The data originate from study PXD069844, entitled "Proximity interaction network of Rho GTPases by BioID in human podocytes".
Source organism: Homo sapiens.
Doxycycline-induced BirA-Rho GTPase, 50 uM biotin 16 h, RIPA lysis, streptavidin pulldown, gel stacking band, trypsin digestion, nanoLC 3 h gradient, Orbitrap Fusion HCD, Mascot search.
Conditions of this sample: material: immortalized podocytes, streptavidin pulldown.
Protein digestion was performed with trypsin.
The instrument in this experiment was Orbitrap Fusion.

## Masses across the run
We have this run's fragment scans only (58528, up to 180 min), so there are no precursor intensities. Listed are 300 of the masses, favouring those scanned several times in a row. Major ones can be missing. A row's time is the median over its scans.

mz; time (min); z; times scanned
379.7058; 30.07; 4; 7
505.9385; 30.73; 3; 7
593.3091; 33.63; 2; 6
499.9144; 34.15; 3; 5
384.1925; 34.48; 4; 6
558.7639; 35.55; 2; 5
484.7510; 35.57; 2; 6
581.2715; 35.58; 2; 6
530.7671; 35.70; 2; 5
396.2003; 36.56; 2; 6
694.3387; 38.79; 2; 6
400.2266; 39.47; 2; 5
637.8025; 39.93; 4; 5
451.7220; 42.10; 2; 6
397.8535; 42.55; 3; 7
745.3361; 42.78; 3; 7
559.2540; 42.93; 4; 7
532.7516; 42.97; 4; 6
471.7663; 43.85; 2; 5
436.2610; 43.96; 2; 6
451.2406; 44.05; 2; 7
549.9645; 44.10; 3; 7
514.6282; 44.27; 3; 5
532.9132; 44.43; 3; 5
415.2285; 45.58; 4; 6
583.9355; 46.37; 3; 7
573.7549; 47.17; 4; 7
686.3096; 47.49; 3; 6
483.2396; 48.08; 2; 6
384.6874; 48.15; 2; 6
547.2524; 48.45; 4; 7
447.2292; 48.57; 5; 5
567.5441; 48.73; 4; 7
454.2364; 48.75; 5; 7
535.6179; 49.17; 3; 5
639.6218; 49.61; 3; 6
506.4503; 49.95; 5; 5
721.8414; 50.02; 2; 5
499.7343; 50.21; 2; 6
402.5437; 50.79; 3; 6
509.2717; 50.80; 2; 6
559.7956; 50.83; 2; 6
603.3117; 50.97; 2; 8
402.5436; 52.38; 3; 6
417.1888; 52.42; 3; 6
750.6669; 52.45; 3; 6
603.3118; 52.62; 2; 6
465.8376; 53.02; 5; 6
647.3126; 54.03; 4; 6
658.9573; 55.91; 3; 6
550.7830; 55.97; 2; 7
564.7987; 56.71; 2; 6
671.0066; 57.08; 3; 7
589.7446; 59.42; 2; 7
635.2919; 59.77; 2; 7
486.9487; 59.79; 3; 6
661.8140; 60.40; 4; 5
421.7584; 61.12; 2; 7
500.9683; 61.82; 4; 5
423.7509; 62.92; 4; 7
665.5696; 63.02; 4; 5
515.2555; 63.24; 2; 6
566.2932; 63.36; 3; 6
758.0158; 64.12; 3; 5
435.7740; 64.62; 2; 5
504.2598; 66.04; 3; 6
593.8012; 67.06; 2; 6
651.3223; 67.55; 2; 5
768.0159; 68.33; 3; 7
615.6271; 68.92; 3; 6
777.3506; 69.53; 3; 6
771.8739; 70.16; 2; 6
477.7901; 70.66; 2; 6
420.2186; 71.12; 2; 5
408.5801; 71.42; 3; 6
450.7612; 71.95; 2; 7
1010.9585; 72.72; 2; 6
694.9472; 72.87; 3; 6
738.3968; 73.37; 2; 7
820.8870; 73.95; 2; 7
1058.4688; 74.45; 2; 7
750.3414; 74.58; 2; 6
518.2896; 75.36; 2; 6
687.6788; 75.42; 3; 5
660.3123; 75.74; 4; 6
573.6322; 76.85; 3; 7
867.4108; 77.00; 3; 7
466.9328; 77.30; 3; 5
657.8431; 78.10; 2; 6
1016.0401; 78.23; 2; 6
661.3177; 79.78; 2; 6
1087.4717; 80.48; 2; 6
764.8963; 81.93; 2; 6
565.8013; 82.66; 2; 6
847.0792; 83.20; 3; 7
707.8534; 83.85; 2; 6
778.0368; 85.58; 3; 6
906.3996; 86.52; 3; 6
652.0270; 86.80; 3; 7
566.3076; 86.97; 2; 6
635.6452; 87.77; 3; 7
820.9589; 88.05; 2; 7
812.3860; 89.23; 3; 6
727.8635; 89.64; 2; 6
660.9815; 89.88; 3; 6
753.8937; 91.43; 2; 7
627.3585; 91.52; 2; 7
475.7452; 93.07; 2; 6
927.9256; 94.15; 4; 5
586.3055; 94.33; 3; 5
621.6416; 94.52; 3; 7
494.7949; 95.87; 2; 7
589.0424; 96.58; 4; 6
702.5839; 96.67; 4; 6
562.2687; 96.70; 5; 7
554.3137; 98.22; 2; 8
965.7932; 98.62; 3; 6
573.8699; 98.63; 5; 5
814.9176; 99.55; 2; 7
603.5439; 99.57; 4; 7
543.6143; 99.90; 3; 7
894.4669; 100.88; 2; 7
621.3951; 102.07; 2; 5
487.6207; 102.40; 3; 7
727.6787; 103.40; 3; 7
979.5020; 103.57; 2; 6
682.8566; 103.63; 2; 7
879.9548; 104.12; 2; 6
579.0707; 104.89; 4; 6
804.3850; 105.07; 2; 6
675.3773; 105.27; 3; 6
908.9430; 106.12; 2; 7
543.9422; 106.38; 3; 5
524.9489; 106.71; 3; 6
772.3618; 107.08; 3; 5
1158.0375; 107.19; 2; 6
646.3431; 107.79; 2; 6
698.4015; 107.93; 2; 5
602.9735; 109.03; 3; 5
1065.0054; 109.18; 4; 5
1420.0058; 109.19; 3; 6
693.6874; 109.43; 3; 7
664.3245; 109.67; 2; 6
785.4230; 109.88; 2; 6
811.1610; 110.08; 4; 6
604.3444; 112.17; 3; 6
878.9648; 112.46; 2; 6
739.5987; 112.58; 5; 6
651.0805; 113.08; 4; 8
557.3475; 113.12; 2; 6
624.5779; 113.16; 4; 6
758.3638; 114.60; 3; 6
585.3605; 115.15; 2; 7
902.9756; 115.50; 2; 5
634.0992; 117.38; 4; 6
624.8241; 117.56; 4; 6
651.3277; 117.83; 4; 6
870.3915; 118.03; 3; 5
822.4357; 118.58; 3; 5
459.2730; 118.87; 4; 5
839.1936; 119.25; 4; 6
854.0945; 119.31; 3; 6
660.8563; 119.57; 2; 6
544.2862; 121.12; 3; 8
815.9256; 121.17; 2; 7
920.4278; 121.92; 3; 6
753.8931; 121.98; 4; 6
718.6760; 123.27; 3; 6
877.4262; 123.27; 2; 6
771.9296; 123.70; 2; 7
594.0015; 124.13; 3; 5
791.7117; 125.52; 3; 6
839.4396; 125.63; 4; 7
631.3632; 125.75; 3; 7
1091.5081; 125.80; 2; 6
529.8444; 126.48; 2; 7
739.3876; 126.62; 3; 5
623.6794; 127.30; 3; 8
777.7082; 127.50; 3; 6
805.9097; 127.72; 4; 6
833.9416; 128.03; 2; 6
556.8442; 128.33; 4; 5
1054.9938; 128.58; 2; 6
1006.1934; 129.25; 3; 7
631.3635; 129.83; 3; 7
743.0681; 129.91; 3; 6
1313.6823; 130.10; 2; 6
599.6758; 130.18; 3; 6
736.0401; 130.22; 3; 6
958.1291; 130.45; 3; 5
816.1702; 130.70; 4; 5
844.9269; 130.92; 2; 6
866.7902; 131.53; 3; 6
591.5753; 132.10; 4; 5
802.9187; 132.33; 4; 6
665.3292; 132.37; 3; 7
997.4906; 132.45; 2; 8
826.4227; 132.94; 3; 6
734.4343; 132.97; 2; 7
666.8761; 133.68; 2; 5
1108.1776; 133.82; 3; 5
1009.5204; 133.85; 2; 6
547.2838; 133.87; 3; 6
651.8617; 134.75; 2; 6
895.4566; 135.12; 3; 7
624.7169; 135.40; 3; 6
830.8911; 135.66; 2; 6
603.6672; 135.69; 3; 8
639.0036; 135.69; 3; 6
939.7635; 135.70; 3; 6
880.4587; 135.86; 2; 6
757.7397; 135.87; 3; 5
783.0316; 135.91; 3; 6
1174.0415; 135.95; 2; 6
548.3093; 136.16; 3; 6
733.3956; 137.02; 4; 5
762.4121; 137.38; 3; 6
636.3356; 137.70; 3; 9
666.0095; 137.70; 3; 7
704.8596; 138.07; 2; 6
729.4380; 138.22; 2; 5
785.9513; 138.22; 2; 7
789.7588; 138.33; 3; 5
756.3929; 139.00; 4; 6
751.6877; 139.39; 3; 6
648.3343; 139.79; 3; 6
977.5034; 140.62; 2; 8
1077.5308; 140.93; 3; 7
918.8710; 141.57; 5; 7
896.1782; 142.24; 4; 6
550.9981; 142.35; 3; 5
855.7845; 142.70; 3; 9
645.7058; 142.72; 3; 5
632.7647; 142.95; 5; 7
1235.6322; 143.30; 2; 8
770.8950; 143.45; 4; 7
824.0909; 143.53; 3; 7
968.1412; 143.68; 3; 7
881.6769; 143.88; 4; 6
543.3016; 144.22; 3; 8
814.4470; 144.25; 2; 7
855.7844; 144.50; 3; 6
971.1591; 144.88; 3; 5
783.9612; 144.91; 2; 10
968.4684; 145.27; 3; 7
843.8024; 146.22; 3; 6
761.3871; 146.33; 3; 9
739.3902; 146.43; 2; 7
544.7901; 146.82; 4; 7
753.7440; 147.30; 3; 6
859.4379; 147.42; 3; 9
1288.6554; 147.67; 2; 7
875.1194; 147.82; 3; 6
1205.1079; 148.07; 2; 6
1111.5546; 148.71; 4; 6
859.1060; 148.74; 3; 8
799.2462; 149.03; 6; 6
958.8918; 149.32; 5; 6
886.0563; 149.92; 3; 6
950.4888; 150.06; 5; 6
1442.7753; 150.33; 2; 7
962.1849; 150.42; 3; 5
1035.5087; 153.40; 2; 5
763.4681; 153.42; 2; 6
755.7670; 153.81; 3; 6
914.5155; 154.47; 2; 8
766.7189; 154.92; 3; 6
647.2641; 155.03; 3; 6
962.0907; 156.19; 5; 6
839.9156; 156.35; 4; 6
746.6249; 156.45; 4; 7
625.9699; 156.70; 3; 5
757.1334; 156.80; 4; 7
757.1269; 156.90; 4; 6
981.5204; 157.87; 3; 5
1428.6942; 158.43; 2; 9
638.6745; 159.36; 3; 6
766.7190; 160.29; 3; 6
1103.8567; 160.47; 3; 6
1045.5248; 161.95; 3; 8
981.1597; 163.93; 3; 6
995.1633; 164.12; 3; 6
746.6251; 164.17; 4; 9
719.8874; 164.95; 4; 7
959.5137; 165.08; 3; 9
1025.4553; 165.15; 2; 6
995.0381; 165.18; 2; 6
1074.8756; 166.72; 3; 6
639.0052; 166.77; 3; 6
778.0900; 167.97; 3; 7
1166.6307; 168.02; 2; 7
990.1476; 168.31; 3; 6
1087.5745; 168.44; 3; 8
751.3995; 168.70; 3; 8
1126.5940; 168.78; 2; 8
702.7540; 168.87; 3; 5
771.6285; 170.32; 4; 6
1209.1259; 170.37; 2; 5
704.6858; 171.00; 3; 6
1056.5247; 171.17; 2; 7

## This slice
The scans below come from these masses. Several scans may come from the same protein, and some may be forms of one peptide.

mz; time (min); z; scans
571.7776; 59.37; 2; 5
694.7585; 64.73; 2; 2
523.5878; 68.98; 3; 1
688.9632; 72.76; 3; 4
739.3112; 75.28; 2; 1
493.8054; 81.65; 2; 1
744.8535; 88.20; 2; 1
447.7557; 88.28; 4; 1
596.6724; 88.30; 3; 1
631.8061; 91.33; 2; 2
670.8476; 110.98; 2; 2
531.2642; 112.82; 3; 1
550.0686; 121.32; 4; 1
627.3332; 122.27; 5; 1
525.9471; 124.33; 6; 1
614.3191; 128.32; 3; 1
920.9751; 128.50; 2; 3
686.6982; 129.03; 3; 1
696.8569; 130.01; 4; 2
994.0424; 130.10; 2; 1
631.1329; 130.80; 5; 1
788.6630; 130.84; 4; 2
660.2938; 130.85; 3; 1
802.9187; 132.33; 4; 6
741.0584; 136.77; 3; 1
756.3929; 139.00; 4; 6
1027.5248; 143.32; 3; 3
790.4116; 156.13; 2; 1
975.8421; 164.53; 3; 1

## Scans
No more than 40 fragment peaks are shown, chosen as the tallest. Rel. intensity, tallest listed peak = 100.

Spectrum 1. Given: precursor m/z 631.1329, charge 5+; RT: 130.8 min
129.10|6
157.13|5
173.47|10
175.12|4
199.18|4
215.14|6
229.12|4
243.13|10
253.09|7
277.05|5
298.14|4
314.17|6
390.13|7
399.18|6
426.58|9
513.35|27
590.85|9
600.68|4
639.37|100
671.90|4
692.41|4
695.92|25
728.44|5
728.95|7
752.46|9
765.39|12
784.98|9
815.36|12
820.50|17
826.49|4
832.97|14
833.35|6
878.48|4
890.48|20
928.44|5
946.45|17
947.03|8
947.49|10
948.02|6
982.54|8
Interpretation: KDGN(+0.98)ASGTTLLEALDC(+58.01)ILPPTRPTDKPLR (0.80)
Labelled peaks: 175.12 [y1]; 215.14 [internal TL]; 229.12 [internal LD]; 243.13 [internal LE]; 277.05 [internal DC(+58.01)]; 314.17 [internal LEA]; 390.13 [internal LDC(+58.01)]; 426.58 [y11^3+]; 513.35 [y4]; 590.85 [y10^2+]; 639.37 [y11^2+]; 695.92 [y12^2+]; 752.46 [y13^2+]; 815.36 [b9-18]; 826.49 [y7]; 832.97 [y14^2+]; 833.35 [b9]; 890.48 [y15^2+]; 928.44 [b10-18]; 946.45 [b10]; 947.03 [y16^2+]; 982.54 [y17^2+]

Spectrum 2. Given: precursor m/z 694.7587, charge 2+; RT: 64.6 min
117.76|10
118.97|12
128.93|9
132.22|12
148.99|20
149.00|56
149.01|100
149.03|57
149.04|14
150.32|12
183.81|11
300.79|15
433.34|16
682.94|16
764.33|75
Interpretation: DC(+58.01)NSFPGGASSC(+58.01)K (0.60)
Labelled peaks: 764.33 [y8]

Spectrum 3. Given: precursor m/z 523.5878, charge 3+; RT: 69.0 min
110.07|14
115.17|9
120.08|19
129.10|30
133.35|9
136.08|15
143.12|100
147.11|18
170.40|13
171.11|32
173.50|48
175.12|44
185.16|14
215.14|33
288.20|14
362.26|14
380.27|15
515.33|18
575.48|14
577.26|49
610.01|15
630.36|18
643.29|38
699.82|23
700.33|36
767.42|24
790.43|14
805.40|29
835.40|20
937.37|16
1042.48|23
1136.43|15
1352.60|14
Interpretation: AVIDQC(+58.01)NHDNILR (0.99)
Labelled peaks: 110.07 [immonium H]; 143.12 [a2]; 171.11 [b2]; 175.12 [y1]; 288.20 [y2]; 515.33 [y4]; 577.26 [y9-17^2+]; 630.36 [y5]; 643.29 [y10^2+]; 699.82 [y11^2+]; 767.42 [y6]; 1042.48 [y8]

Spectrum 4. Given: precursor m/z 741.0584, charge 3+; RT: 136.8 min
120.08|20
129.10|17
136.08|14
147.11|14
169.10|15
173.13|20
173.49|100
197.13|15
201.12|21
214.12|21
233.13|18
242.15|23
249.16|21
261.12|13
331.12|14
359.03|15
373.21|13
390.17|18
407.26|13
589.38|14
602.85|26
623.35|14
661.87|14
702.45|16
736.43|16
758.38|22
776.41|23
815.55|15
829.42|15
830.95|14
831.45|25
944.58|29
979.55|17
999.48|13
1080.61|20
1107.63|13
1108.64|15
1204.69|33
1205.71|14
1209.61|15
Interpretation: VNDTIQIDLETGK(+58.01)ITDFIK (0.75)
Labelled peaks: 120.08 [immonium F]; 129.10 [y1-18]; 147.11 [y1]; 214.12 [b2]; 331.12 [internal NDT]; 407.26 [y3]; 623.35 [y5]; 661.87 [y11^2+]; 736.43 [y6]; 830.95 [y14-18^2+]; 831.45 [y14-17^2+]; 979.55 [y8]

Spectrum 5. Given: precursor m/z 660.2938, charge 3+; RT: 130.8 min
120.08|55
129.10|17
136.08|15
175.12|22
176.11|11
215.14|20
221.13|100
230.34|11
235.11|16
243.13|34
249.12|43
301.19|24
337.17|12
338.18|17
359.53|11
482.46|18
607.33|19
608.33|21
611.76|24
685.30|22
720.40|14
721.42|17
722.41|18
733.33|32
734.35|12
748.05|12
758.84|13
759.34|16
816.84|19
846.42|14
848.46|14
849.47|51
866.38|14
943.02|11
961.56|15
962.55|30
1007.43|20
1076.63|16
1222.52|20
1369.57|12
Interpretation: TFVDFFSQC(+58.01)LHEEYR (0.99)
Labelled peaks: 120.08 [immonium F]; 136.08 [immonium Y]; 175.12 [y1]; 221.13 [a2]; 235.11 [internal FS]; 249.12 [b2]; 338.18 [y2]; 611.76 [y9^2+]; 685.30 [y10^2+]; 733.33 [y5]; 758.84 [y11^2+]; 759.34 [y11^2+ iso1]; 846.42 [y6]; 1007.43 [y7]; 1222.52 [y9]; 1369.57 [y10]
Likely interfering peptide: ELLIQIFSTPR, charge 2, m/z 658.88; its peaks: 243.13 [b2]; 607.33 [y5]; 720.40 [y6]; 848.46 [y7]; 961.56 [y8]

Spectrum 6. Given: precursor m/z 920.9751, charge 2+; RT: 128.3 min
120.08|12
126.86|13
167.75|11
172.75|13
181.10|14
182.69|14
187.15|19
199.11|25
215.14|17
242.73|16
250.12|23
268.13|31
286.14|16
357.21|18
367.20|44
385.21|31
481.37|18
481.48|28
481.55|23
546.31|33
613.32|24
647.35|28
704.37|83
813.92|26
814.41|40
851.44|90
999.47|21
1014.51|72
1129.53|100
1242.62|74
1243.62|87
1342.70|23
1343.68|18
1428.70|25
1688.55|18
Interpretation: LTPTSVLDYFGTGSVQR (0.99)
Labelled peaks: 120.08 [immonium F]; 181.10 [internal TP-18]; 187.15 [a2]; 199.11 [internal TP]; 215.14 [b2]; 268.13 [internal PTS-18]; 286.14 [internal PTS]; 385.21 [internal PTSV]; 546.31 [y5]; 613.32 [internal PTSVLD]; 647.35 [y6]; 704.37 [y7]; 813.92 [y15^2+]; 851.44 [y8]; 1014.51 [y9]; 1129.53 [y10]; 1242.62 [y11]; 1243.62 [y11 iso1]; 1428.70 [y13]

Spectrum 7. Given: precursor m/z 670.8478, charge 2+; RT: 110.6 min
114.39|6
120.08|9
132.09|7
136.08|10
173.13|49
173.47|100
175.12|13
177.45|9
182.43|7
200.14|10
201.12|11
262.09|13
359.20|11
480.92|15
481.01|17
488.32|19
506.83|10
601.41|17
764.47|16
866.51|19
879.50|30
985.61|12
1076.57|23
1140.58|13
Interpretation: TVNM(+15.99)DYLSLLR (0.99)
Labelled peaks: 136.08 [immonium Y]; 173.13 [a2]; 175.12 [y1]; 201.12 [b2]; 488.32 [y4]; 601.41 [y5]; 764.47 [y6]; 879.50 [y7]; 1140.58 [y9]

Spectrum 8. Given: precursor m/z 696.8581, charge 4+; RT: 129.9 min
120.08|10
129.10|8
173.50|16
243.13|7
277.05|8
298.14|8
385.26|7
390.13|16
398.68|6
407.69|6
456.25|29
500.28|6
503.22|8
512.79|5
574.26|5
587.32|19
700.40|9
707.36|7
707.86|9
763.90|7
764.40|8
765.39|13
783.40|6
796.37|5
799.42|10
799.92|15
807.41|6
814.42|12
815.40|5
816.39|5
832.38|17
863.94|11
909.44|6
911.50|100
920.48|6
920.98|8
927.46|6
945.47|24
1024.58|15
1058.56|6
Interpretation: KDGNASGTTLLEALDC(+58.01)ILPPTRPTDK (0.90)
Labelled peaks: 129.10 [y1-18]; 243.13 [internal LE]; 277.05 [internal DC(+58.01)]; 390.13 [internal LDC(+58.01)]; 407.69 [b9-18^2+]; 456.25 [y8^2+]; 503.22 [internal LDC(+58.01)I]; 512.79 [y9^2+]; 707.36 [y12^2+]; 707.86 [y12^2+ iso1]; 763.90 [y13^2+]; 764.40 [y13^2+ iso1]; 799.42 [y14^2+]; 799.92 [y14^2+ iso1]; 832.38 [b9]; 863.94 [y15^2+]; 911.50 [y8]; 920.48 [y16^2+]; 920.98 [y16^2+ iso1]; 927.46 [b10-18]; 945.47 [b10]; 1024.58 [y9]; 1058.56 [b11]

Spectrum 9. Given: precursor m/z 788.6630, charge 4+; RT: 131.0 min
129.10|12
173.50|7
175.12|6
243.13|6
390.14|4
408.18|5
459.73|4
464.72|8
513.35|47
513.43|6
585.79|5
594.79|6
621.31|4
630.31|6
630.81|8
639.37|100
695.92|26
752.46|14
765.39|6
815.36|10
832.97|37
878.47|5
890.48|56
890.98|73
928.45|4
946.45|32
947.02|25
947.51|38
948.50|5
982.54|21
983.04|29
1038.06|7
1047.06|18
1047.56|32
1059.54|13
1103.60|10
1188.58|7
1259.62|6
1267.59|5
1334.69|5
Interpretation: KDGN(+0.98)ASGTTLLEALDC(+58.01)ILPPTRPTDKPLR (0.80)
Labelled peaks: 175.12 [y1]; 243.13 [internal LE]; 390.14 [internal LDC(+58.01)]; 408.18 [b9-18^2+]; 464.72 [b10-18^2+]; 513.35 [y4]; 585.79 [b12-18^2+]; 594.79 [b12^2+]; 621.31 [b13-18^2+]; 630.31 [b13^2+]; 630.81 [b13^2+ iso1]; 639.37 [y11^2+]; 695.92 [y12^2+]; 752.46 [y13^2+]; 815.36 [b9-18]; 832.97 [y14^2+]; 890.48 [y15^2+]; 890.98 [y15^2+ iso1]; 928.45 [b10-18]; 946.45 [b10]; 947.02 [y16^2+]; 982.54 [y17^2+]; 983.04 [y17^2+ iso1]; 1038.06 [y18-18^2+]; 1047.06 [y18^2+]; 1047.56 [y18^2+ iso1]; 1059.54 [b11]; 1103.60 [y19^2+]; 1188.58 [b12]; 1259.62 [b13]

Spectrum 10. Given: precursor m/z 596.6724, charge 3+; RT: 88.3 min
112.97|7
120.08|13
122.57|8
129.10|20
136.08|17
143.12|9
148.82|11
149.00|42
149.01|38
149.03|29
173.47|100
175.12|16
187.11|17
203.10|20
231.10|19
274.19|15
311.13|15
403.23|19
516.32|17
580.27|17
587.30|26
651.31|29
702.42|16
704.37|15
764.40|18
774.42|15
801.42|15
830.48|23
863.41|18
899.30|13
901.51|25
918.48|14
Interpretation: SNFKPSLLAQK(+58.01)IEVR (0.75)
Labelled peaks: 120.08 [immonium F]; 175.12 [y1]; 274.19 [y2]; 403.23 [y3]; 516.32 [y4]; 702.42 [y5]; 774.42 [b7]; 830.48 [y6]; 901.51 [y7]

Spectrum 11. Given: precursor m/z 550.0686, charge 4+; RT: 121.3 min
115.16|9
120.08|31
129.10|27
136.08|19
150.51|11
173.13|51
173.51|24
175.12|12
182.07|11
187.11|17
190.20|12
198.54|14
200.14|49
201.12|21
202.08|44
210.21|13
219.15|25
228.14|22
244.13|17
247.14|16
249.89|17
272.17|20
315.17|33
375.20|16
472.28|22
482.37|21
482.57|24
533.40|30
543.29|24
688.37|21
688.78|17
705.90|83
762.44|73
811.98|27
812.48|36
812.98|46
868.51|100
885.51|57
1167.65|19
Interpretation: LSNIFVIGK(+58.01)GNKPWISLPR (0.45); else LSNIFVIGKGNK(+58.01)PWISLPR (0.25)
The peaks do not settle the modification site.
Labelled peaks for the leading candidate: 120.08 [immonium F]; 173.13 [a2]; 175.12 [y1]; 201.12 [b2]; 202.08 [internal SN]; 219.15 [internal FV-28]; 228.14 [y4-17^2+]; 244.13 [internal GK(+58.01)]; 247.14 [internal FV]; 272.17 [y2]; 315.17 [b3]; 375.20 [internal NIF]; 472.28 [y4]; 705.90 [y12^2+]; 762.44 [y13^2+]; 811.98 [y14^2+]; 812.48 [y14^2+ iso1]; 812.98 [y14^2+ iso2]; 868.51 [y7]; 885.51 [y15^2+]

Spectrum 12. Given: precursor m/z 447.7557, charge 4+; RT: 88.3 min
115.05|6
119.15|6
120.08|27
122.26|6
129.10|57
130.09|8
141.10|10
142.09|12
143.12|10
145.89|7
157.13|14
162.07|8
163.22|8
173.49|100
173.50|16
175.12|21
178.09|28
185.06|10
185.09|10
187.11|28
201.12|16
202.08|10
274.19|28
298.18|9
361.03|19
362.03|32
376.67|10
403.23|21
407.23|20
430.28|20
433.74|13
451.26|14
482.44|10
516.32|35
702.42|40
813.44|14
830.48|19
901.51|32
Interpretation: SNFKPSLLAQK(+58.01)IEVR (0.75)
Labelled peaks: 120.08 [immonium F]; 175.12 [y1]; 185.06 [b2-17]; 202.08 [b2]; 274.19 [y2]; 298.18 [internal PSL]; 403.23 [y3]; 407.23 [y6-17^2+]; 451.26 [y7^2+]; 516.32 [y4]; 702.42 [y5]; 813.44 [y6-17]; 830.48 [y6]; 901.51 [y7]

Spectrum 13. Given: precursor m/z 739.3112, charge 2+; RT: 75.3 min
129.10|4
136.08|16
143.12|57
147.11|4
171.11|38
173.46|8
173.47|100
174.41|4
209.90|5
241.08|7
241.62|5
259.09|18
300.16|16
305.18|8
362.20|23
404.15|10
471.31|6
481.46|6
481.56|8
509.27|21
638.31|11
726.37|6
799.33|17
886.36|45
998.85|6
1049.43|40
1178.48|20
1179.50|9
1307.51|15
Interpretation: AVEEYSC(+58.01)EFGSAK (0.99)
Labelled peaks: 129.10 [y1-18]; 136.08 [immonium Y]; 143.12 [a2]; 147.11 [y1]; 171.11 [b2]; 241.08 [internal EE-18]; 259.09 [internal EE]; 300.16 [b3]; 305.18 [y3]; 362.20 [y4]; 509.27 [y5]; 638.31 [y6]; 799.33 [y7]; 886.36 [y8]; 1049.43 [y9]; 1178.48 [y10]; 1307.51 [y11]

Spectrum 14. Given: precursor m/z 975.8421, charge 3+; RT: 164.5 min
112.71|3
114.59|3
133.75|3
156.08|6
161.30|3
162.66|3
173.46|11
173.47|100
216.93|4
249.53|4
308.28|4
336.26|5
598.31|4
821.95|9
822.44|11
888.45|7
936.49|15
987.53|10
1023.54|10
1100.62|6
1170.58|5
Interpretation: RNELFLDVLESVNLLM(+15.99)SPQGQVLSAH (0.90)
Labelled peaks: 156.08 [y1]; 821.95 [b14^2+]; 822.44 [b14^2+ iso1]; 888.45 [b7]; 936.49 [y9]; 987.53 [b8]; 1023.54 [y10]; 1100.62 [b9]; 1170.58 [y11]

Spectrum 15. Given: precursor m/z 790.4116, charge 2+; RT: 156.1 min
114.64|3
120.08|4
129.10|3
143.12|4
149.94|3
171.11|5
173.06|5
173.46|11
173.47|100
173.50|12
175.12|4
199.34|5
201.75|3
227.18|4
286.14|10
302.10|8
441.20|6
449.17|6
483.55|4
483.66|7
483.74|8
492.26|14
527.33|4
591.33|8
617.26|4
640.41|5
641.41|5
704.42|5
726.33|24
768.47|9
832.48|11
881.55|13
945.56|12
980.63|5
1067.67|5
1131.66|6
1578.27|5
Interpretation: DGEFSVLQLVGM(+15.99)LR (0.99)
Labelled peaks: 120.08 [immonium F]; 173.06 [b2]; 175.12 [y1]; 302.10 [b3]; 449.17 [b4]; 492.26 [y4]; 527.33 [y5-64]; 591.33 [y5]; 617.26 [b6-18]; 640.41 [y6-64]; 704.42 [y6]; 832.48 [y7]; 945.56 [y8]; 980.63 [y9-64]; 1131.66 [y10]

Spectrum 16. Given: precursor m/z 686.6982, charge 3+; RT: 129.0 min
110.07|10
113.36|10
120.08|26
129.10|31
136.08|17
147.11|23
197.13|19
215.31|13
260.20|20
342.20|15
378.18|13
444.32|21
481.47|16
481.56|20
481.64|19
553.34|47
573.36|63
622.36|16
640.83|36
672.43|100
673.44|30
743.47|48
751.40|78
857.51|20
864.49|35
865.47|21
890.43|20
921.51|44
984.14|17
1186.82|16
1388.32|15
Interpretation: IEDAKESQRSGNVAELALK (0.85)
Labelled peaks: 129.10 [y1-18]; 147.11 [y1]; 260.20 [y2]; 444.32 [y4]; 573.36 [y5]; 743.47 [y7]; 751.40 [y14^2+]; 857.51 [y8]

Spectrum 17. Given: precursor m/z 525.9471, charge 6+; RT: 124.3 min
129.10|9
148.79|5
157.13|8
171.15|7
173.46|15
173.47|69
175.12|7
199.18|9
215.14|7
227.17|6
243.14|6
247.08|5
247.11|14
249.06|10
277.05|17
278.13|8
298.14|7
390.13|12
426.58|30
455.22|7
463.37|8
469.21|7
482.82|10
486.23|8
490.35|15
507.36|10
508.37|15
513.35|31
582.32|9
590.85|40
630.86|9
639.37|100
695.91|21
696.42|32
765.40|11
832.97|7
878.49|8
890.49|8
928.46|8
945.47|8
Against scan 8, the neutral mass is about 366.24 Da heavier. Recurring here: scan 8's b10. Shifted by that mass, divided by the ion's charge: scan 8's y8^2+ to 639.37 (y11^2+ here), y9^2+ to 695.91 (y12^2+ here).
Interpretation: KDGNASGTTLLEALDC(+58.01)ILPPTRPTDKPLR (0.90)
Labelled peaks: 175.12 [y1]; 199.18 [internal LL-28]; 215.14 [internal TL]; 227.17 [internal LL]; 243.14 [internal LE]; 249.06 [internal DC(+58.01)-28]; 277.05 [internal DC(+58.01)]; 278.13 [b6-18^2+]; 390.13 [internal LDC(+58.01)]; 426.58 [y11^3+]; 469.21 [b5-17]; 486.23 [b5]; 513.35 [y4]; 590.85 [y10^2+]; 630.86 [y11-17^2+]; 639.37 [y11^2+]; 695.91 [y12^2+]; 696.42 [y12^2+ iso1]; 832.97 [y14^2+]; 928.46 [b18-18^2+]; 945.47 [b10]

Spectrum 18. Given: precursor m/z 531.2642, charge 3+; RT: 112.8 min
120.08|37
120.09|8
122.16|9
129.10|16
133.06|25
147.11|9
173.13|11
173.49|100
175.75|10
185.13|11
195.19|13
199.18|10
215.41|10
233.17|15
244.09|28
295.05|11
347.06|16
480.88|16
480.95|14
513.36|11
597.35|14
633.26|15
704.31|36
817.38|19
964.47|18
Interpretation: DQLASIFLAC(+58.01)TSHK (0.90)
Labelled peaks: 120.08 [immonium F]; 129.10 [y1-18]; 147.11 [y1]; 244.09 [b2]; 633.26 [y5]; 704.31 [y6]; 817.38 [y7]; 964.47 [y8]

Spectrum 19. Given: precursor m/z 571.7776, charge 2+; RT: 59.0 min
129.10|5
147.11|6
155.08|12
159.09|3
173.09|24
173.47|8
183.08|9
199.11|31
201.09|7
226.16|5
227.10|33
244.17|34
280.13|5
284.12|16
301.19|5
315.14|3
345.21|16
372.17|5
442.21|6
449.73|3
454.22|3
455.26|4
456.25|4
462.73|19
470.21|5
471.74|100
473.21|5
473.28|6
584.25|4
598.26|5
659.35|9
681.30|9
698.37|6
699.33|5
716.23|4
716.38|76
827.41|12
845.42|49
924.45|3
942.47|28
Interpretation: EAPEGWQTPK (0.99)
Labelled peaks: 129.10 [y1-18]; 147.11 [y1]; 159.09 [immonium W]; 173.09 [a2]; 183.08 [b2-18]; 199.11 [internal TP]; 201.09 [b2]; 226.16 [y2-18]; 227.10 [internal PE]; 244.17 [y2]; 280.13 [b3-18]; 284.12 [internal PEG]; 315.14 [internal WQ]; 345.21 [y3]; 372.17 [internal GWQ]; 455.26 [y4-18]; 456.25 [y4-17]; 462.73 [y8-18^2+]; 470.21 [internal PEGW]; 471.74 [y8^2+]; 473.21 [internal GWQT]; 473.28 [y4]; 598.26 [internal PEGWQ]; 659.35 [y5]; 698.37 [y6-18]; 716.38 [y6]; 827.41 [y7-18]; 845.42 [y7]; 942.47 [y8]

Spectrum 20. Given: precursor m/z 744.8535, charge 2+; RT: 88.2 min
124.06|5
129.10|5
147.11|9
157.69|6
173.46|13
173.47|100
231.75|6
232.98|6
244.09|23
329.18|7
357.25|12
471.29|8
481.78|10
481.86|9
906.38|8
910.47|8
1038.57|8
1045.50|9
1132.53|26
Interpretation: AGDISC(+58.01)NADINPLK (0.90)
Labelled peaks: 129.10 [y1-18]; 147.11 [y1]; 244.09 [b3]; 357.25 [y3]; 471.29 [y4]; 1045.50 [y9]; 1132.53 [y10]

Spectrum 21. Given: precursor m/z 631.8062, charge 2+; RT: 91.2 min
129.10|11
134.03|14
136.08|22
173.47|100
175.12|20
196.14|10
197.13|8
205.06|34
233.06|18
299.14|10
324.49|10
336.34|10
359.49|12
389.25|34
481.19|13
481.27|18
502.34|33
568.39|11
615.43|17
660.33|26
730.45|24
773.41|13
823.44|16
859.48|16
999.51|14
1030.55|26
Interpretation: C(+58.01)AGNEDIITLR (0.99)
Labelled peaks: 134.03 [a1]; 175.12 [y1]; 205.06 [a2]; 233.06 [b2]; 389.25 [y3]; 502.34 [y4]; 615.43 [y5]; 730.45 [y6]; 859.48 [y7]; 1030.55 [y9]

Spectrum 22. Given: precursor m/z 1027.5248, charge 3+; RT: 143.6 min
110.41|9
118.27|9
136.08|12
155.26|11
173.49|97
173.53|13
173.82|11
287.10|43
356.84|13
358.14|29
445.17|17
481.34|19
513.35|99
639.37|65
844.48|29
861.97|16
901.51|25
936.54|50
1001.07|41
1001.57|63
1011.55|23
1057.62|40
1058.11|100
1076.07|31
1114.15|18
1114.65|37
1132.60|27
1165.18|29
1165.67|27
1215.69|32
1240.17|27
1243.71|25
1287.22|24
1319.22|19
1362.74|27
Interpretation: unassigned

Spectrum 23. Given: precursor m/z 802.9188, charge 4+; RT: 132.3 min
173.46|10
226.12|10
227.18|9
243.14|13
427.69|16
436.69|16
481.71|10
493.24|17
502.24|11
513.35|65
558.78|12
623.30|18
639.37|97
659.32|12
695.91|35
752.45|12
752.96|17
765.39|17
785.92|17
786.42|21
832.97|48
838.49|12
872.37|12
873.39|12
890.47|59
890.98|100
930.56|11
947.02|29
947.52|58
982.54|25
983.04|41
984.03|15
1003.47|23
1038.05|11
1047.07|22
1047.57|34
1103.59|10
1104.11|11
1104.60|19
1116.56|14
Interpretation: K(+58.01)DGNASGTTLLEALDC(+58.01)ILPPTRPTDKPLR (0.35)
Labelled peaks: 227.18 [internal LL]; 243.14 [internal LE]; 436.69 [b9-18^2+]; 493.24 [b10-18^2+]; 502.24 [b10^2+]; 513.35 [y4]; 558.78 [b11^2+]; 623.30 [b12^2+]; 639.37 [y11^2+]; 695.91 [y12^2+]; 752.45 [y13^2+]; 752.96 [y13^2+ iso1]; 832.97 [y14^2+]; 872.37 [b9-18]; 890.47 [y15^2+]; 890.98 [y15^2+ iso1]; 947.02 [y16^2+]; 947.52 [y16^2+ iso1]; 982.54 [y17^2+]; 983.04 [y17^2+ iso1]; 1003.47 [b10]; 1038.05 [y18-18^2+]; 1047.07 [y18^2+]; 1103.59 [y19^2+]; 1116.56 [b11]

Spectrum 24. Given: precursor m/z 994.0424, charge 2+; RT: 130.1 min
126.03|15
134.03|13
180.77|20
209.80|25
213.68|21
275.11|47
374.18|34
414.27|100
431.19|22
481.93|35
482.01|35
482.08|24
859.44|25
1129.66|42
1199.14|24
Interpretation: LC(+58.01)VVATNVAETSLTIPGIK (0.60)
Labelled peaks: 275.11 [b2]; 374.18 [b3]; 414.27 [y4]; 431.19 [internal C(+58.01)VVA]; 1129.66 [y11]

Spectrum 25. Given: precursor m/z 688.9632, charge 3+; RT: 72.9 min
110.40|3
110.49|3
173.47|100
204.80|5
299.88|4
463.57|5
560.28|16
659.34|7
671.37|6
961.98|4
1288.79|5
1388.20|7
Interpretation: MVLESTMVC(+58.01)VDNSEYMR (0.60)
Labelled peaks: 560.28 [b5]

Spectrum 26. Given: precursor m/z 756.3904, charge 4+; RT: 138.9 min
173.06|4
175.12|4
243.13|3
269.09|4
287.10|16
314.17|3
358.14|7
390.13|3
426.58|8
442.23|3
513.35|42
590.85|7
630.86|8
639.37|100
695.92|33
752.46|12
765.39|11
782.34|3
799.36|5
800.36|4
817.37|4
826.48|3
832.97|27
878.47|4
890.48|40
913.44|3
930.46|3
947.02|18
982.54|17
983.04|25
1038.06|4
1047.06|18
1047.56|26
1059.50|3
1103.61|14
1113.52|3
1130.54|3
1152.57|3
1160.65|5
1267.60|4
Compared with scan 17, the neutral mass is about 128.11 Da lighter. Shared peaks include scan 17's y1, y4, y10^2+, y11^2+, y11^3+, y12^2+ and y14^2+. Moved by the same mass: scan 17's b5 to 358.14 (b4 here), b10 to 817.37 (b9 here).
Interpretation: DGNASGTTLLEALDC(+58.01)ILPPTRPTDKPLR (0.99)
Labelled peaks: 173.06 [b2]; 175.12 [y1]; 243.13 [internal LE]; 269.09 [b3-18]; 287.10 [b3]; 314.17 [internal LEA]; 358.14 [b4]; 390.13 [internal LDC(+58.01)]; 426.58 [y11^3+]; 442.23 [internal PTDK]; 513.35 [y4]; 590.85 [y10^2+]; 630.86 [y11-17^2+]; 639.37 [y11^2+]; 695.92 [y12^2+]; 752.46 [y13^2+]; 799.36 [b9-18]; 817.37 [b9]; 826.48 [y7]; 832.97 [y14^2+]; 890.48 [y15^2+]; 930.46 [b10]; 947.02 [y16^2+]; 982.54 [y17^2+]; 983.04 [y17^2+ iso1]; 1038.06 [y18-18^2+]; 1047.06 [y18^2+]; 1047.56 [y18^2+ iso1]; 1059.50 [b11]; 1103.61 [y19^2+]; 1113.52 [b12-17]; 1130.54 [b12]

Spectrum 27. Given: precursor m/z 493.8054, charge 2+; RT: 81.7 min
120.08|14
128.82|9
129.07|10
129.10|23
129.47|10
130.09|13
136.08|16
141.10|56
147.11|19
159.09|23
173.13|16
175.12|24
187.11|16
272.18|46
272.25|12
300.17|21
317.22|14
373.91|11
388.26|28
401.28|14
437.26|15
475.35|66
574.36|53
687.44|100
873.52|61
Interpretation: IWLK(+58.01)AGLK (0.75)
Labelled peaks: 129.07 [internal AG]; 129.10 [y1-18]; 130.09 [y1-17]; 147.11 [y1]; 159.09 [immonium W]; 272.18 [a2]; 300.17 [b2]; 317.22 [y3]; 388.26 [y4]; 437.26 [y7^2+]; 574.36 [y5]; 687.44 [y6]; 873.52 [y7]

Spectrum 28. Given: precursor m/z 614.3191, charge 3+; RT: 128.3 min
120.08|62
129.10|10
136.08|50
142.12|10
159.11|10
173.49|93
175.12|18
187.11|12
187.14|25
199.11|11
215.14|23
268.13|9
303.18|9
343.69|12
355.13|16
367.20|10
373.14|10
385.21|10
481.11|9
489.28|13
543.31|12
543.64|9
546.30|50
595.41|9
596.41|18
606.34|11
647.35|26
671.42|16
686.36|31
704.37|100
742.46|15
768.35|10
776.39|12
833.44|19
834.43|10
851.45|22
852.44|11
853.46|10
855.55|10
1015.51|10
Same neutral mass as scan 6, at another charge and at about the same time. Shared peaks include that scan's b2, y5, y6, y7 and y8.
Interpretation: LTPTSVLDYFGTGSVQR (0.99)
Labelled peaks: 120.08 [immonium F]; 136.08 [immonium Y]; 159.11 [internal SV-28]; 175.12 [y1]; 187.11 [internal SV]; 187.14 [a2]; 199.11 [internal TP]; 215.14 [b2]; 303.18 [y2]; 343.69 [y7-18^2+]; 489.28 [y4]; 546.30 [y5]; 647.35 [y6]; 686.36 [y7-18]; 704.37 [y7]; 833.44 [y8-18]; 834.43 [y8-17]; 851.45 [y8]

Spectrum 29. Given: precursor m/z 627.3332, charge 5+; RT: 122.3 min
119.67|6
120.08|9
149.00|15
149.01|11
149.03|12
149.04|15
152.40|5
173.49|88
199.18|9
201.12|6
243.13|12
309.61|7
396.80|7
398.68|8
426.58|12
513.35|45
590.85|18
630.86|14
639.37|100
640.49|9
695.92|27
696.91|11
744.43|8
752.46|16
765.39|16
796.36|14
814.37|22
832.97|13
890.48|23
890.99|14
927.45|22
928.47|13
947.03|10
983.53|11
Interpretation: KD(-18.01)GNASGTTLLEALDC(+58.01)ILPPTRPTDKPLR (0.15); else KDGNASGTT(-18.01)LLEALDC(+58.01)ILPPTRPTDKPLR (0.05); else KDGNASGT(-18.01)TLLEALDC(+58.01)ILPPTRPTDKPLR (0.05); else KDGNAS(-18.01)GTTLLEALDC(+58.01)ILPPTRPTDKPLR (0.05)
The peaks do not settle the modification site.
Labelled peaks for the leading candidate: 243.13 [internal LE]; 398.68 [b9-18^2+]; 426.58 [y11^3+]; 513.35 [y4]; 590.85 [y10^2+]; 630.86 [y11-17^2+]; 639.37 [y11^2+]; 695.92 [y12^2+]; 752.46 [y13^2+]; 796.36 [b9-18]; 814.37 [b9]; 832.97 [y14^2+]; 890.48 [y15^2+]; 927.45 [b10]; 928.47 [b18^2+]; 947.03 [y16^2+]

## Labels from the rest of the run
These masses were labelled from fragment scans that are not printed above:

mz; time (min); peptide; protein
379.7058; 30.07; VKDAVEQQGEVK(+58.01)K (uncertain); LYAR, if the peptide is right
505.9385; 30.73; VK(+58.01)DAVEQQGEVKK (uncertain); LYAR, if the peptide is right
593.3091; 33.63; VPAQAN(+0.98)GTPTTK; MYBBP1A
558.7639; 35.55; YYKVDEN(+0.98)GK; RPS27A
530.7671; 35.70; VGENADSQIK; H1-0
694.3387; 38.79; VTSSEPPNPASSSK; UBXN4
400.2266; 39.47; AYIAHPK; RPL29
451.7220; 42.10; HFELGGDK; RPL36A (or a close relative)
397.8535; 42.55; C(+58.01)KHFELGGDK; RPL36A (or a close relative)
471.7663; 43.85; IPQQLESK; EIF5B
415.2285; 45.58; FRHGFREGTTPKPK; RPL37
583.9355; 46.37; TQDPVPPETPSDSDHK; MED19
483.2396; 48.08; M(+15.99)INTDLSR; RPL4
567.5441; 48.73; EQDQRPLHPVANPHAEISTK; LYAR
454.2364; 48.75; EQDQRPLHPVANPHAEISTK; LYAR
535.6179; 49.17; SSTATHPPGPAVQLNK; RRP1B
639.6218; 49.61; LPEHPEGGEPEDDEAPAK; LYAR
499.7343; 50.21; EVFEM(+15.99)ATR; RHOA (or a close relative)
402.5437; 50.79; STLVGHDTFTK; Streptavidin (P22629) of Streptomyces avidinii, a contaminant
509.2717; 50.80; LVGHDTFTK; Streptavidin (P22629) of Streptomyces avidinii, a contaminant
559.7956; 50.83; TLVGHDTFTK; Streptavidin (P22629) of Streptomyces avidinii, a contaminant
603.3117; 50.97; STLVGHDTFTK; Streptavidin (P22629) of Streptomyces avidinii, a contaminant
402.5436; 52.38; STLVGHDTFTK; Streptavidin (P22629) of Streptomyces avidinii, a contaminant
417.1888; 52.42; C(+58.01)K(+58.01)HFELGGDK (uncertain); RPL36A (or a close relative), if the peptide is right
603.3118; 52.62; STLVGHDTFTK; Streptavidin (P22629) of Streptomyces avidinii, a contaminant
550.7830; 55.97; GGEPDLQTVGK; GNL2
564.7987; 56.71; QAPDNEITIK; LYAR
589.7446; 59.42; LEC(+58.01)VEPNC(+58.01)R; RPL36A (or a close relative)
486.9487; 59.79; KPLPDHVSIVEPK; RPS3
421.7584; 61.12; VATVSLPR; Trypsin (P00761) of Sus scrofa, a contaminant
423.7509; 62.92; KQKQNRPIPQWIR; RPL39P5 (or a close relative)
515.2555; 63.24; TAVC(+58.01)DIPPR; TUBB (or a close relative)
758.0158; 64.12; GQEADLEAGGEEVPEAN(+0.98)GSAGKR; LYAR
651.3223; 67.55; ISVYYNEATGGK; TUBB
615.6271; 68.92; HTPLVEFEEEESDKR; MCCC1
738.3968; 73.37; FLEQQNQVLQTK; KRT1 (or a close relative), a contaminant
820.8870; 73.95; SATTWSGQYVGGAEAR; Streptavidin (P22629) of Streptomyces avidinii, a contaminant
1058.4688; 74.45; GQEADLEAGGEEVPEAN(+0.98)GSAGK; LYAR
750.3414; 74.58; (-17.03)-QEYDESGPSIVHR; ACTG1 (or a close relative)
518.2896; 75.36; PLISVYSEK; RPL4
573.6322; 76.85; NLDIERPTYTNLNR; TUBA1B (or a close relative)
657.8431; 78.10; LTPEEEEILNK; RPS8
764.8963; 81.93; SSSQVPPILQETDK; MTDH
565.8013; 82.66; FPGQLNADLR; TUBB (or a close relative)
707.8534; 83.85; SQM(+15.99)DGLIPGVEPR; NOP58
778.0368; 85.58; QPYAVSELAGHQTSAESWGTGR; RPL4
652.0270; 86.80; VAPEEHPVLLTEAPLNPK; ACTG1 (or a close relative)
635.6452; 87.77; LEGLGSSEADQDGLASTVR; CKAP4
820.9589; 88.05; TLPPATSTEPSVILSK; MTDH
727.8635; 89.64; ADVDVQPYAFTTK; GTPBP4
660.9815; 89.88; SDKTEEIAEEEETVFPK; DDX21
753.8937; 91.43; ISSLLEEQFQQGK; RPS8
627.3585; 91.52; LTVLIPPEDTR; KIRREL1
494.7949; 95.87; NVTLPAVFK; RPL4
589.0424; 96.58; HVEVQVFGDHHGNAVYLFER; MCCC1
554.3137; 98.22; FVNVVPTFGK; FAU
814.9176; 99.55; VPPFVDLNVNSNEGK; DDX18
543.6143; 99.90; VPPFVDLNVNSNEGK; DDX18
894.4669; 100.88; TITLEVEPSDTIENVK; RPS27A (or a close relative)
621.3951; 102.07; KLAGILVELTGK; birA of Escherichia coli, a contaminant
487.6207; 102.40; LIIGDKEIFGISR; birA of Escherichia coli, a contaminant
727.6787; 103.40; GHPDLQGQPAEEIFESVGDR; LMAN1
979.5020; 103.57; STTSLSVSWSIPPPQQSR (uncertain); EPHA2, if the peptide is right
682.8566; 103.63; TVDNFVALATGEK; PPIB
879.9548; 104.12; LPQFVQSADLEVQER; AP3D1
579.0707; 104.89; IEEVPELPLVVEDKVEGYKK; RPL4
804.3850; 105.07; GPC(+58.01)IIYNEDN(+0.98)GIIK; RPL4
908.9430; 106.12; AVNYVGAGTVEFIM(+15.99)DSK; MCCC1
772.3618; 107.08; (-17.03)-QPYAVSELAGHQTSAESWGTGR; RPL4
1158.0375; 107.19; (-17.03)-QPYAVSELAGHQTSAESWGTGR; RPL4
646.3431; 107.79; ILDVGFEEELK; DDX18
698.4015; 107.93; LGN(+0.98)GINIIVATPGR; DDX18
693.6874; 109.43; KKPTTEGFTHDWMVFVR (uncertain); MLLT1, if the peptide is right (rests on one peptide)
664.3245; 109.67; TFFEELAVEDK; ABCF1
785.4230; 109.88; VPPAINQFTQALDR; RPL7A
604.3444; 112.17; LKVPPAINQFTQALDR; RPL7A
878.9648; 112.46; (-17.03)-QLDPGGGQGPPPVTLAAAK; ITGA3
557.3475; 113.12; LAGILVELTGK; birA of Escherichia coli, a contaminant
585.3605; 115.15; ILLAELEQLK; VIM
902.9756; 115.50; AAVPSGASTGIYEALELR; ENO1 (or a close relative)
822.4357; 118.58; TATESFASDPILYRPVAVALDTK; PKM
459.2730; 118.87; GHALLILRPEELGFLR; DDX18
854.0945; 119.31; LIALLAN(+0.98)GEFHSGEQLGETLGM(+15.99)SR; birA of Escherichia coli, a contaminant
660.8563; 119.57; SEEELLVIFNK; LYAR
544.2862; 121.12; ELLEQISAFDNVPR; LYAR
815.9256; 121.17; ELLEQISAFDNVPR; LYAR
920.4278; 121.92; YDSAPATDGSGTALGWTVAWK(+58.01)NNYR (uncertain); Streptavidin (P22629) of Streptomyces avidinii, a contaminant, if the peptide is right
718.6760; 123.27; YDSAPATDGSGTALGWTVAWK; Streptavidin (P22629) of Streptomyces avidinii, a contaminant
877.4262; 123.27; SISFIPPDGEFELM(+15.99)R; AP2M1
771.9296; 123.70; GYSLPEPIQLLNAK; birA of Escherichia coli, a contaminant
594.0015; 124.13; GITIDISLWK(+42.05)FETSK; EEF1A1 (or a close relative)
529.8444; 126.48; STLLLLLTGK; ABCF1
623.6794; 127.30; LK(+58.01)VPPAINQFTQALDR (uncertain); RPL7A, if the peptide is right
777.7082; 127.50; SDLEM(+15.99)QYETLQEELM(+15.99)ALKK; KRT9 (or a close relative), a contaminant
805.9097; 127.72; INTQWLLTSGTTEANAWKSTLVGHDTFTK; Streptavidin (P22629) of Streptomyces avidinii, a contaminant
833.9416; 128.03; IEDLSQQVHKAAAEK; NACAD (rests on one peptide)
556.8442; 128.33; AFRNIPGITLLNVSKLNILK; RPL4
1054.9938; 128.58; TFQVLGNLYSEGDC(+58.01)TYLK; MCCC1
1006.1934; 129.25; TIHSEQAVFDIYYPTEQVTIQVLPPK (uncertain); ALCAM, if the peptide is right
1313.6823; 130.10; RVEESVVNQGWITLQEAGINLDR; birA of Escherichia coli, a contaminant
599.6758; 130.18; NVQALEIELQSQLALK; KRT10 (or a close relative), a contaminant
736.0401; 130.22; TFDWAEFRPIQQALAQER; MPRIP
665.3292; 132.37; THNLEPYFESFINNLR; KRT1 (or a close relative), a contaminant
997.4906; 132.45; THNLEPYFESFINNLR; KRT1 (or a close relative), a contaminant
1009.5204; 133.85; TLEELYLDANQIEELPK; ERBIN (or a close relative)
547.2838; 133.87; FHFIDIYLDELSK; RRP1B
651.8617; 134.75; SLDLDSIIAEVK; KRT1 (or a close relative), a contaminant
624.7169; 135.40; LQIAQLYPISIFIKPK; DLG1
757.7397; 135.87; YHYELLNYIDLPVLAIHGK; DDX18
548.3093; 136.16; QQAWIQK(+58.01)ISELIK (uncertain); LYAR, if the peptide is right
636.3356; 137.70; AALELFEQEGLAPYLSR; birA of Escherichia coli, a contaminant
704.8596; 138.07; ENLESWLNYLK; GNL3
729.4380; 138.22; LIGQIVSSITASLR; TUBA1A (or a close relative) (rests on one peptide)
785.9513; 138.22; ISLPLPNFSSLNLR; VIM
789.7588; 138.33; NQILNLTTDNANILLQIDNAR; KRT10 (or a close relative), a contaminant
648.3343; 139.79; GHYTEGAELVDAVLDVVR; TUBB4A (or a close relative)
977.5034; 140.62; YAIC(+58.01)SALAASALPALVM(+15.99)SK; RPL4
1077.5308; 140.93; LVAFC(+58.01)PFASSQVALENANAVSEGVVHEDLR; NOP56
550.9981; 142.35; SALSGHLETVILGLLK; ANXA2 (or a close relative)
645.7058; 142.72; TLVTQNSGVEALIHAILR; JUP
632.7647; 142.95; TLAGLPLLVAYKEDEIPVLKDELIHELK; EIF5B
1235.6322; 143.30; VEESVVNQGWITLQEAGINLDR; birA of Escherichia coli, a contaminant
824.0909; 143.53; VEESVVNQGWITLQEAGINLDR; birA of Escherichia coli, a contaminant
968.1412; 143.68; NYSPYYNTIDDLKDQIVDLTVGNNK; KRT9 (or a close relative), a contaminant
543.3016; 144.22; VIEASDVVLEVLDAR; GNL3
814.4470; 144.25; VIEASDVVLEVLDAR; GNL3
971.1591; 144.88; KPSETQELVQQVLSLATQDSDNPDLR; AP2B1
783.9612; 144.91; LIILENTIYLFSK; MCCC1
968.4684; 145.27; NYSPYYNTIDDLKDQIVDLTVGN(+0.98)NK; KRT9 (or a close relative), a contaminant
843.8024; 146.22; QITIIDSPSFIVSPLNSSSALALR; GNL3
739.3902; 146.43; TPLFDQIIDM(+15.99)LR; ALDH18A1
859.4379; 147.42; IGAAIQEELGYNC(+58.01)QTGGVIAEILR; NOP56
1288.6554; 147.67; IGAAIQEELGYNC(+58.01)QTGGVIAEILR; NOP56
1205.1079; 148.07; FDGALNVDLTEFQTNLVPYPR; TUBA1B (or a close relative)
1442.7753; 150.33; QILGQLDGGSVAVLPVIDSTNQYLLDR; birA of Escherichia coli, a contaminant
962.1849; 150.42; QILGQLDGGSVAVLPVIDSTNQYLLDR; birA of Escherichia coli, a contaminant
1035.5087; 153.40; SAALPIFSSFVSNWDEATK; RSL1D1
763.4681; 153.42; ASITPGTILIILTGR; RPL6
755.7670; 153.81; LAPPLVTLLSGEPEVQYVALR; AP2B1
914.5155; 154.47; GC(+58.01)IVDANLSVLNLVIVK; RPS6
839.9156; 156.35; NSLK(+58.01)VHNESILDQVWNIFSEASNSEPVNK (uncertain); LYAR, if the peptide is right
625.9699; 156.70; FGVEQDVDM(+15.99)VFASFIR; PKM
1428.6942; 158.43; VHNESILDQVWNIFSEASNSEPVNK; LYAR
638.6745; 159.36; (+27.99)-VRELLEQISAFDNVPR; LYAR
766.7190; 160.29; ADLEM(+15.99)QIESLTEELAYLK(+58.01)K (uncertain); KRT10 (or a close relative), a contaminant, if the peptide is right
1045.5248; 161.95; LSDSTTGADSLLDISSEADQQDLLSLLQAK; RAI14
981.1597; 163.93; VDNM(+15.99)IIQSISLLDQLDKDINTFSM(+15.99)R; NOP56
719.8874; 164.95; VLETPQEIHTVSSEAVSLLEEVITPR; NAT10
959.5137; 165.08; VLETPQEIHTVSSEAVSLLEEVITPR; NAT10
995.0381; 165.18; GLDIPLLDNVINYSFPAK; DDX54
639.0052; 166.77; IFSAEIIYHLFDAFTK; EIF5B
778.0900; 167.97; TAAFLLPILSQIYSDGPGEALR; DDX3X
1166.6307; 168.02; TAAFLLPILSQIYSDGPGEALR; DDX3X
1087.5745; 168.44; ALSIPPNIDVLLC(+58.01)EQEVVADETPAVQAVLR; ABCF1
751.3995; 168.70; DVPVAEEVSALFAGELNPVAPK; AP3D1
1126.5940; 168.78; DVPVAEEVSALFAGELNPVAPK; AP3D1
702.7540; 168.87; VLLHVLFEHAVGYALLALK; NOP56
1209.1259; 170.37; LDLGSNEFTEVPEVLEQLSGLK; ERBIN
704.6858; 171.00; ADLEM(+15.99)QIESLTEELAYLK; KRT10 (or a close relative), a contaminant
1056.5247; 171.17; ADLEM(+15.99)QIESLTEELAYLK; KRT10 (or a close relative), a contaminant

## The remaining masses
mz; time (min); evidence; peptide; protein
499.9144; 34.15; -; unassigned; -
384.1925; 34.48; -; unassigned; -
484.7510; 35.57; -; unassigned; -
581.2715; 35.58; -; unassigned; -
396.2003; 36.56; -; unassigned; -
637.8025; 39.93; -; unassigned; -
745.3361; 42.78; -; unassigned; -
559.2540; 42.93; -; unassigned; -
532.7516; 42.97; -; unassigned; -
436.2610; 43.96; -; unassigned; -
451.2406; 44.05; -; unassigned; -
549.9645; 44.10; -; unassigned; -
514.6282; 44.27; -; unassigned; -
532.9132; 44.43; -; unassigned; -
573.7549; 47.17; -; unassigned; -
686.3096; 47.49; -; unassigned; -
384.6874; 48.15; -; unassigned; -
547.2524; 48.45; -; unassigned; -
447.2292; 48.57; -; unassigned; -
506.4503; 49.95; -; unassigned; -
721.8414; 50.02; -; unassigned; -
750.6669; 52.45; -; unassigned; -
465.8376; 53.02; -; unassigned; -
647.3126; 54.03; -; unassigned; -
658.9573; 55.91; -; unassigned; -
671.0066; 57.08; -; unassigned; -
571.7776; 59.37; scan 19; EAPEGWQTPK; AURKAIP1
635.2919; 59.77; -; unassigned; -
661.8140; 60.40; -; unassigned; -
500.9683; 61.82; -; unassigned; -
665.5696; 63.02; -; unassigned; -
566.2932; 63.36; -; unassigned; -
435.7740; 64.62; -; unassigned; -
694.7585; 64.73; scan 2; DC(+58.01)NSFPGGASSC(+58.01)K (uncertain); EPHA2, if the peptide is right
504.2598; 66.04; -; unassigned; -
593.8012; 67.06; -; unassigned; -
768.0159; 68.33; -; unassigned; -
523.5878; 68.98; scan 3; AVIDQC(+58.01)NHDNILR; ITGA2
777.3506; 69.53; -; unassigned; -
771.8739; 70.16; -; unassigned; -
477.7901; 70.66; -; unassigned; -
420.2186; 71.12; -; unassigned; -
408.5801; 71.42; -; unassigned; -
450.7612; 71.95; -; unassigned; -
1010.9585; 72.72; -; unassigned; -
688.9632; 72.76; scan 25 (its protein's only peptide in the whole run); MVLESTMVC(+58.01)VDNSEYMR (uncertain); PSMD4, if the peptide is right (rests on one peptide)
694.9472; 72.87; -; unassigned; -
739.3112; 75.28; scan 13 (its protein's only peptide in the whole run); AVEEYSC(+58.01)EFGSAK; SLC25A3 (rests on one peptide)
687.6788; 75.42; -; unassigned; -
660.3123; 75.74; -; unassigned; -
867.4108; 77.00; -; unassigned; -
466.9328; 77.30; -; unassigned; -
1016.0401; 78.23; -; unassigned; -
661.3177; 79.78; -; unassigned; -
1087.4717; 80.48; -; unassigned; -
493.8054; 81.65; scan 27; IWLK(+58.01)AGLK (uncertain); AURKAIP1, if the peptide is right
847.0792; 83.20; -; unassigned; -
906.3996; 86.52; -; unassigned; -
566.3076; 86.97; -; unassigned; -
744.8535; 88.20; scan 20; AGDISC(+58.01)NADINPLK; ITGA2
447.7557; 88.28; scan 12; SNFKPSLLAQK(+58.01)IEVR (uncertain); AP2M1, if the peptide is right
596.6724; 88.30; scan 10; SNFKPSLLAQK(+58.01)IEVR (uncertain); AP2M1, if the peptide is right
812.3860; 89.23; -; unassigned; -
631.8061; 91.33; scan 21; C(+58.01)AGNEDIITLR; PCNA
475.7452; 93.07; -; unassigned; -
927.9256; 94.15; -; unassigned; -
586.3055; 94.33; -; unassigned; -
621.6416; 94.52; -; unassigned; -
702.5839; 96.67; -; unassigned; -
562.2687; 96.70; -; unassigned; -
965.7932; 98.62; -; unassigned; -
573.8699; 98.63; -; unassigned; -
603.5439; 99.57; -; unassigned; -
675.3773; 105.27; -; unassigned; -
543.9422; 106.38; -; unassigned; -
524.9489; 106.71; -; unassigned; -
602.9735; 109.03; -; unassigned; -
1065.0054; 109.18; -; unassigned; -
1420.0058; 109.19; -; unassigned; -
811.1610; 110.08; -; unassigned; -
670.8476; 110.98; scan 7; TVNM(+15.99)DYLSLLR; RFC1
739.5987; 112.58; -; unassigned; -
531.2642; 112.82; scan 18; DQLASIFLAC(+58.01)TSHK; DDX52
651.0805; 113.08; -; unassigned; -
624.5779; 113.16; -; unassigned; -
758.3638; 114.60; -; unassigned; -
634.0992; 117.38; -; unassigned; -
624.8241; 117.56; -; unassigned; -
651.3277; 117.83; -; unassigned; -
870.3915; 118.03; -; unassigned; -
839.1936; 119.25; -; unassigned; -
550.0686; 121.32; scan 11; LSNIFVIGK(+58.01)GNKPWISLPR (only a guess); RPS4X, if the peptide is right
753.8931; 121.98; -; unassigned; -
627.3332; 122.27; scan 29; KD(-18.01)GNASGTTLLEALDC(+58.01)ILPPTRPTDKPLR (only a guess); EEF1A1 (or a close relative), if the peptide is right
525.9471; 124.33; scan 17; KDGNASGTTLLEALDC(+58.01)ILPPTRPTDKPLR; EEF1A1 (or a close relative)
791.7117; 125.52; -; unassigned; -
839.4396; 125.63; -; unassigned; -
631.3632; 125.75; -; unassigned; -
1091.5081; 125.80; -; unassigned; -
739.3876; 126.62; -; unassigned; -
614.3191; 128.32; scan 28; LTPTSVLDYFGTGSVQR; RFC1
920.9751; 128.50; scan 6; LTPTSVLDYFGTGSVQR; RFC1
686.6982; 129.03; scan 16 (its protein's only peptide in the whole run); IEDAKESQRSGNVAELALK; NASP (rests on one peptide)
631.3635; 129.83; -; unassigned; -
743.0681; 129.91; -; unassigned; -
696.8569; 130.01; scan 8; KDGNASGTTLLEALDC(+58.01)ILPPTRPTDK; EEF1A1 (or a close relative)
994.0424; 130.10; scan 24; LC(+58.01)VVATNVAETSLTIPGIK (uncertain); DHX37, if the peptide is right
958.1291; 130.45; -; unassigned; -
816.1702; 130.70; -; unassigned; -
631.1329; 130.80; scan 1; KDGN(+0.98)ASGTTLLEALDC(+58.01)ILPPTRPTDKPLR (uncertain); EEF1A1 (or a close relative), if the peptide is right
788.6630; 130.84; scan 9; KDGN(+0.98)ASGTTLLEALDC(+58.01)ILPPTRPTDKPLR (uncertain); EEF1A1 (or a close relative), if the peptide is right
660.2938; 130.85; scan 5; TFVDFFSQC(+58.01)LHEEYR; HSD17B12
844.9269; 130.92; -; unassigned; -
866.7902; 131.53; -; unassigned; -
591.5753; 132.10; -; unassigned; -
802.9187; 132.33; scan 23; K(+58.01)DGNASGTTLLEALDC(+58.01)ILPPTRPTDKPLR (only a guess); EEF1A1 (or a close relative), if the peptide is right
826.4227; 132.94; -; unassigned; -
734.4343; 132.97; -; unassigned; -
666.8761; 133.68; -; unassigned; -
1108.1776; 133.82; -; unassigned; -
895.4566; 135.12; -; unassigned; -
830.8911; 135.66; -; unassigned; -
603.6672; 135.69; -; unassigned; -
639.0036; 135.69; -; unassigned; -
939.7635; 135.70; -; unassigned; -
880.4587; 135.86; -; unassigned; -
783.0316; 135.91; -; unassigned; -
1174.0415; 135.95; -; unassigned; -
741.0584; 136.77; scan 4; VNDTIQIDLETGK(+58.01)ITDFIK (uncertain); RPS4X, if the peptide is right
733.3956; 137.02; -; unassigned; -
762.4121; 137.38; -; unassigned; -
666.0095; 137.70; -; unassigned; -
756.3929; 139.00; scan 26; DGNASGTTLLEALDC(+58.01)ILPPTRPTDKPLR; EEF1A1 (or a close relative)
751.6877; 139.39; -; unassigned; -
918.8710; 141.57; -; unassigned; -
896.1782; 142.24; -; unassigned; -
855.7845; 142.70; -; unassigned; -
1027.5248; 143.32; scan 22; unassigned; -
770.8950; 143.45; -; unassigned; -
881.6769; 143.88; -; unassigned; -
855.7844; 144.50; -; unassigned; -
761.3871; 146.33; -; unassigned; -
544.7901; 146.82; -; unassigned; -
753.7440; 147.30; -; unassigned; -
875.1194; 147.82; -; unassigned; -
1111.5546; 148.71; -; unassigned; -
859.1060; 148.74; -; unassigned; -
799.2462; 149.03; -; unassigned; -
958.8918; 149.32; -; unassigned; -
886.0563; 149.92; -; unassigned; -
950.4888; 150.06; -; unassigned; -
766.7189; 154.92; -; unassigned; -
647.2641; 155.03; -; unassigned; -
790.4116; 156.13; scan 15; DGEFSVLQLVGM(+15.99)LR; EPHA2
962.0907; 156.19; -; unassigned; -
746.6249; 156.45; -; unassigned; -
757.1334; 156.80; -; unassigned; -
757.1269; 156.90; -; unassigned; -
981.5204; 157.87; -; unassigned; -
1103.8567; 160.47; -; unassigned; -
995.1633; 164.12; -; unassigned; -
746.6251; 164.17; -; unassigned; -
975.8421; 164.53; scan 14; RNELFLDVLESVNLLM(+15.99)SPQGQVLSAH; AP2M1
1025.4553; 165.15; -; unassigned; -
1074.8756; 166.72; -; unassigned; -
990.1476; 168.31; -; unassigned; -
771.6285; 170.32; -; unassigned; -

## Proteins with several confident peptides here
- Scans 3 and 20: 2 peptides of Integrin alpha-2 (ITGA2, P17301). These scans cover residues 294-306 and 1014-1027 of its 1181 residues.
- Scans 6, 7 and 28: 2 peptides of Replication factor C subunit 1 (RFC1, P35251). These scans cover residues 160-176 and 993-1003 of its 1148 residues.
- Scans 8, 17 and 26: 3 peptides of Elongation factor 1-alpha 1 (EEF1A1, P68104). These scans cover residues 219-247 of its 462 residues. Each could also come from a close relative. Scans 1, 9, 23 and 29 may belong here too.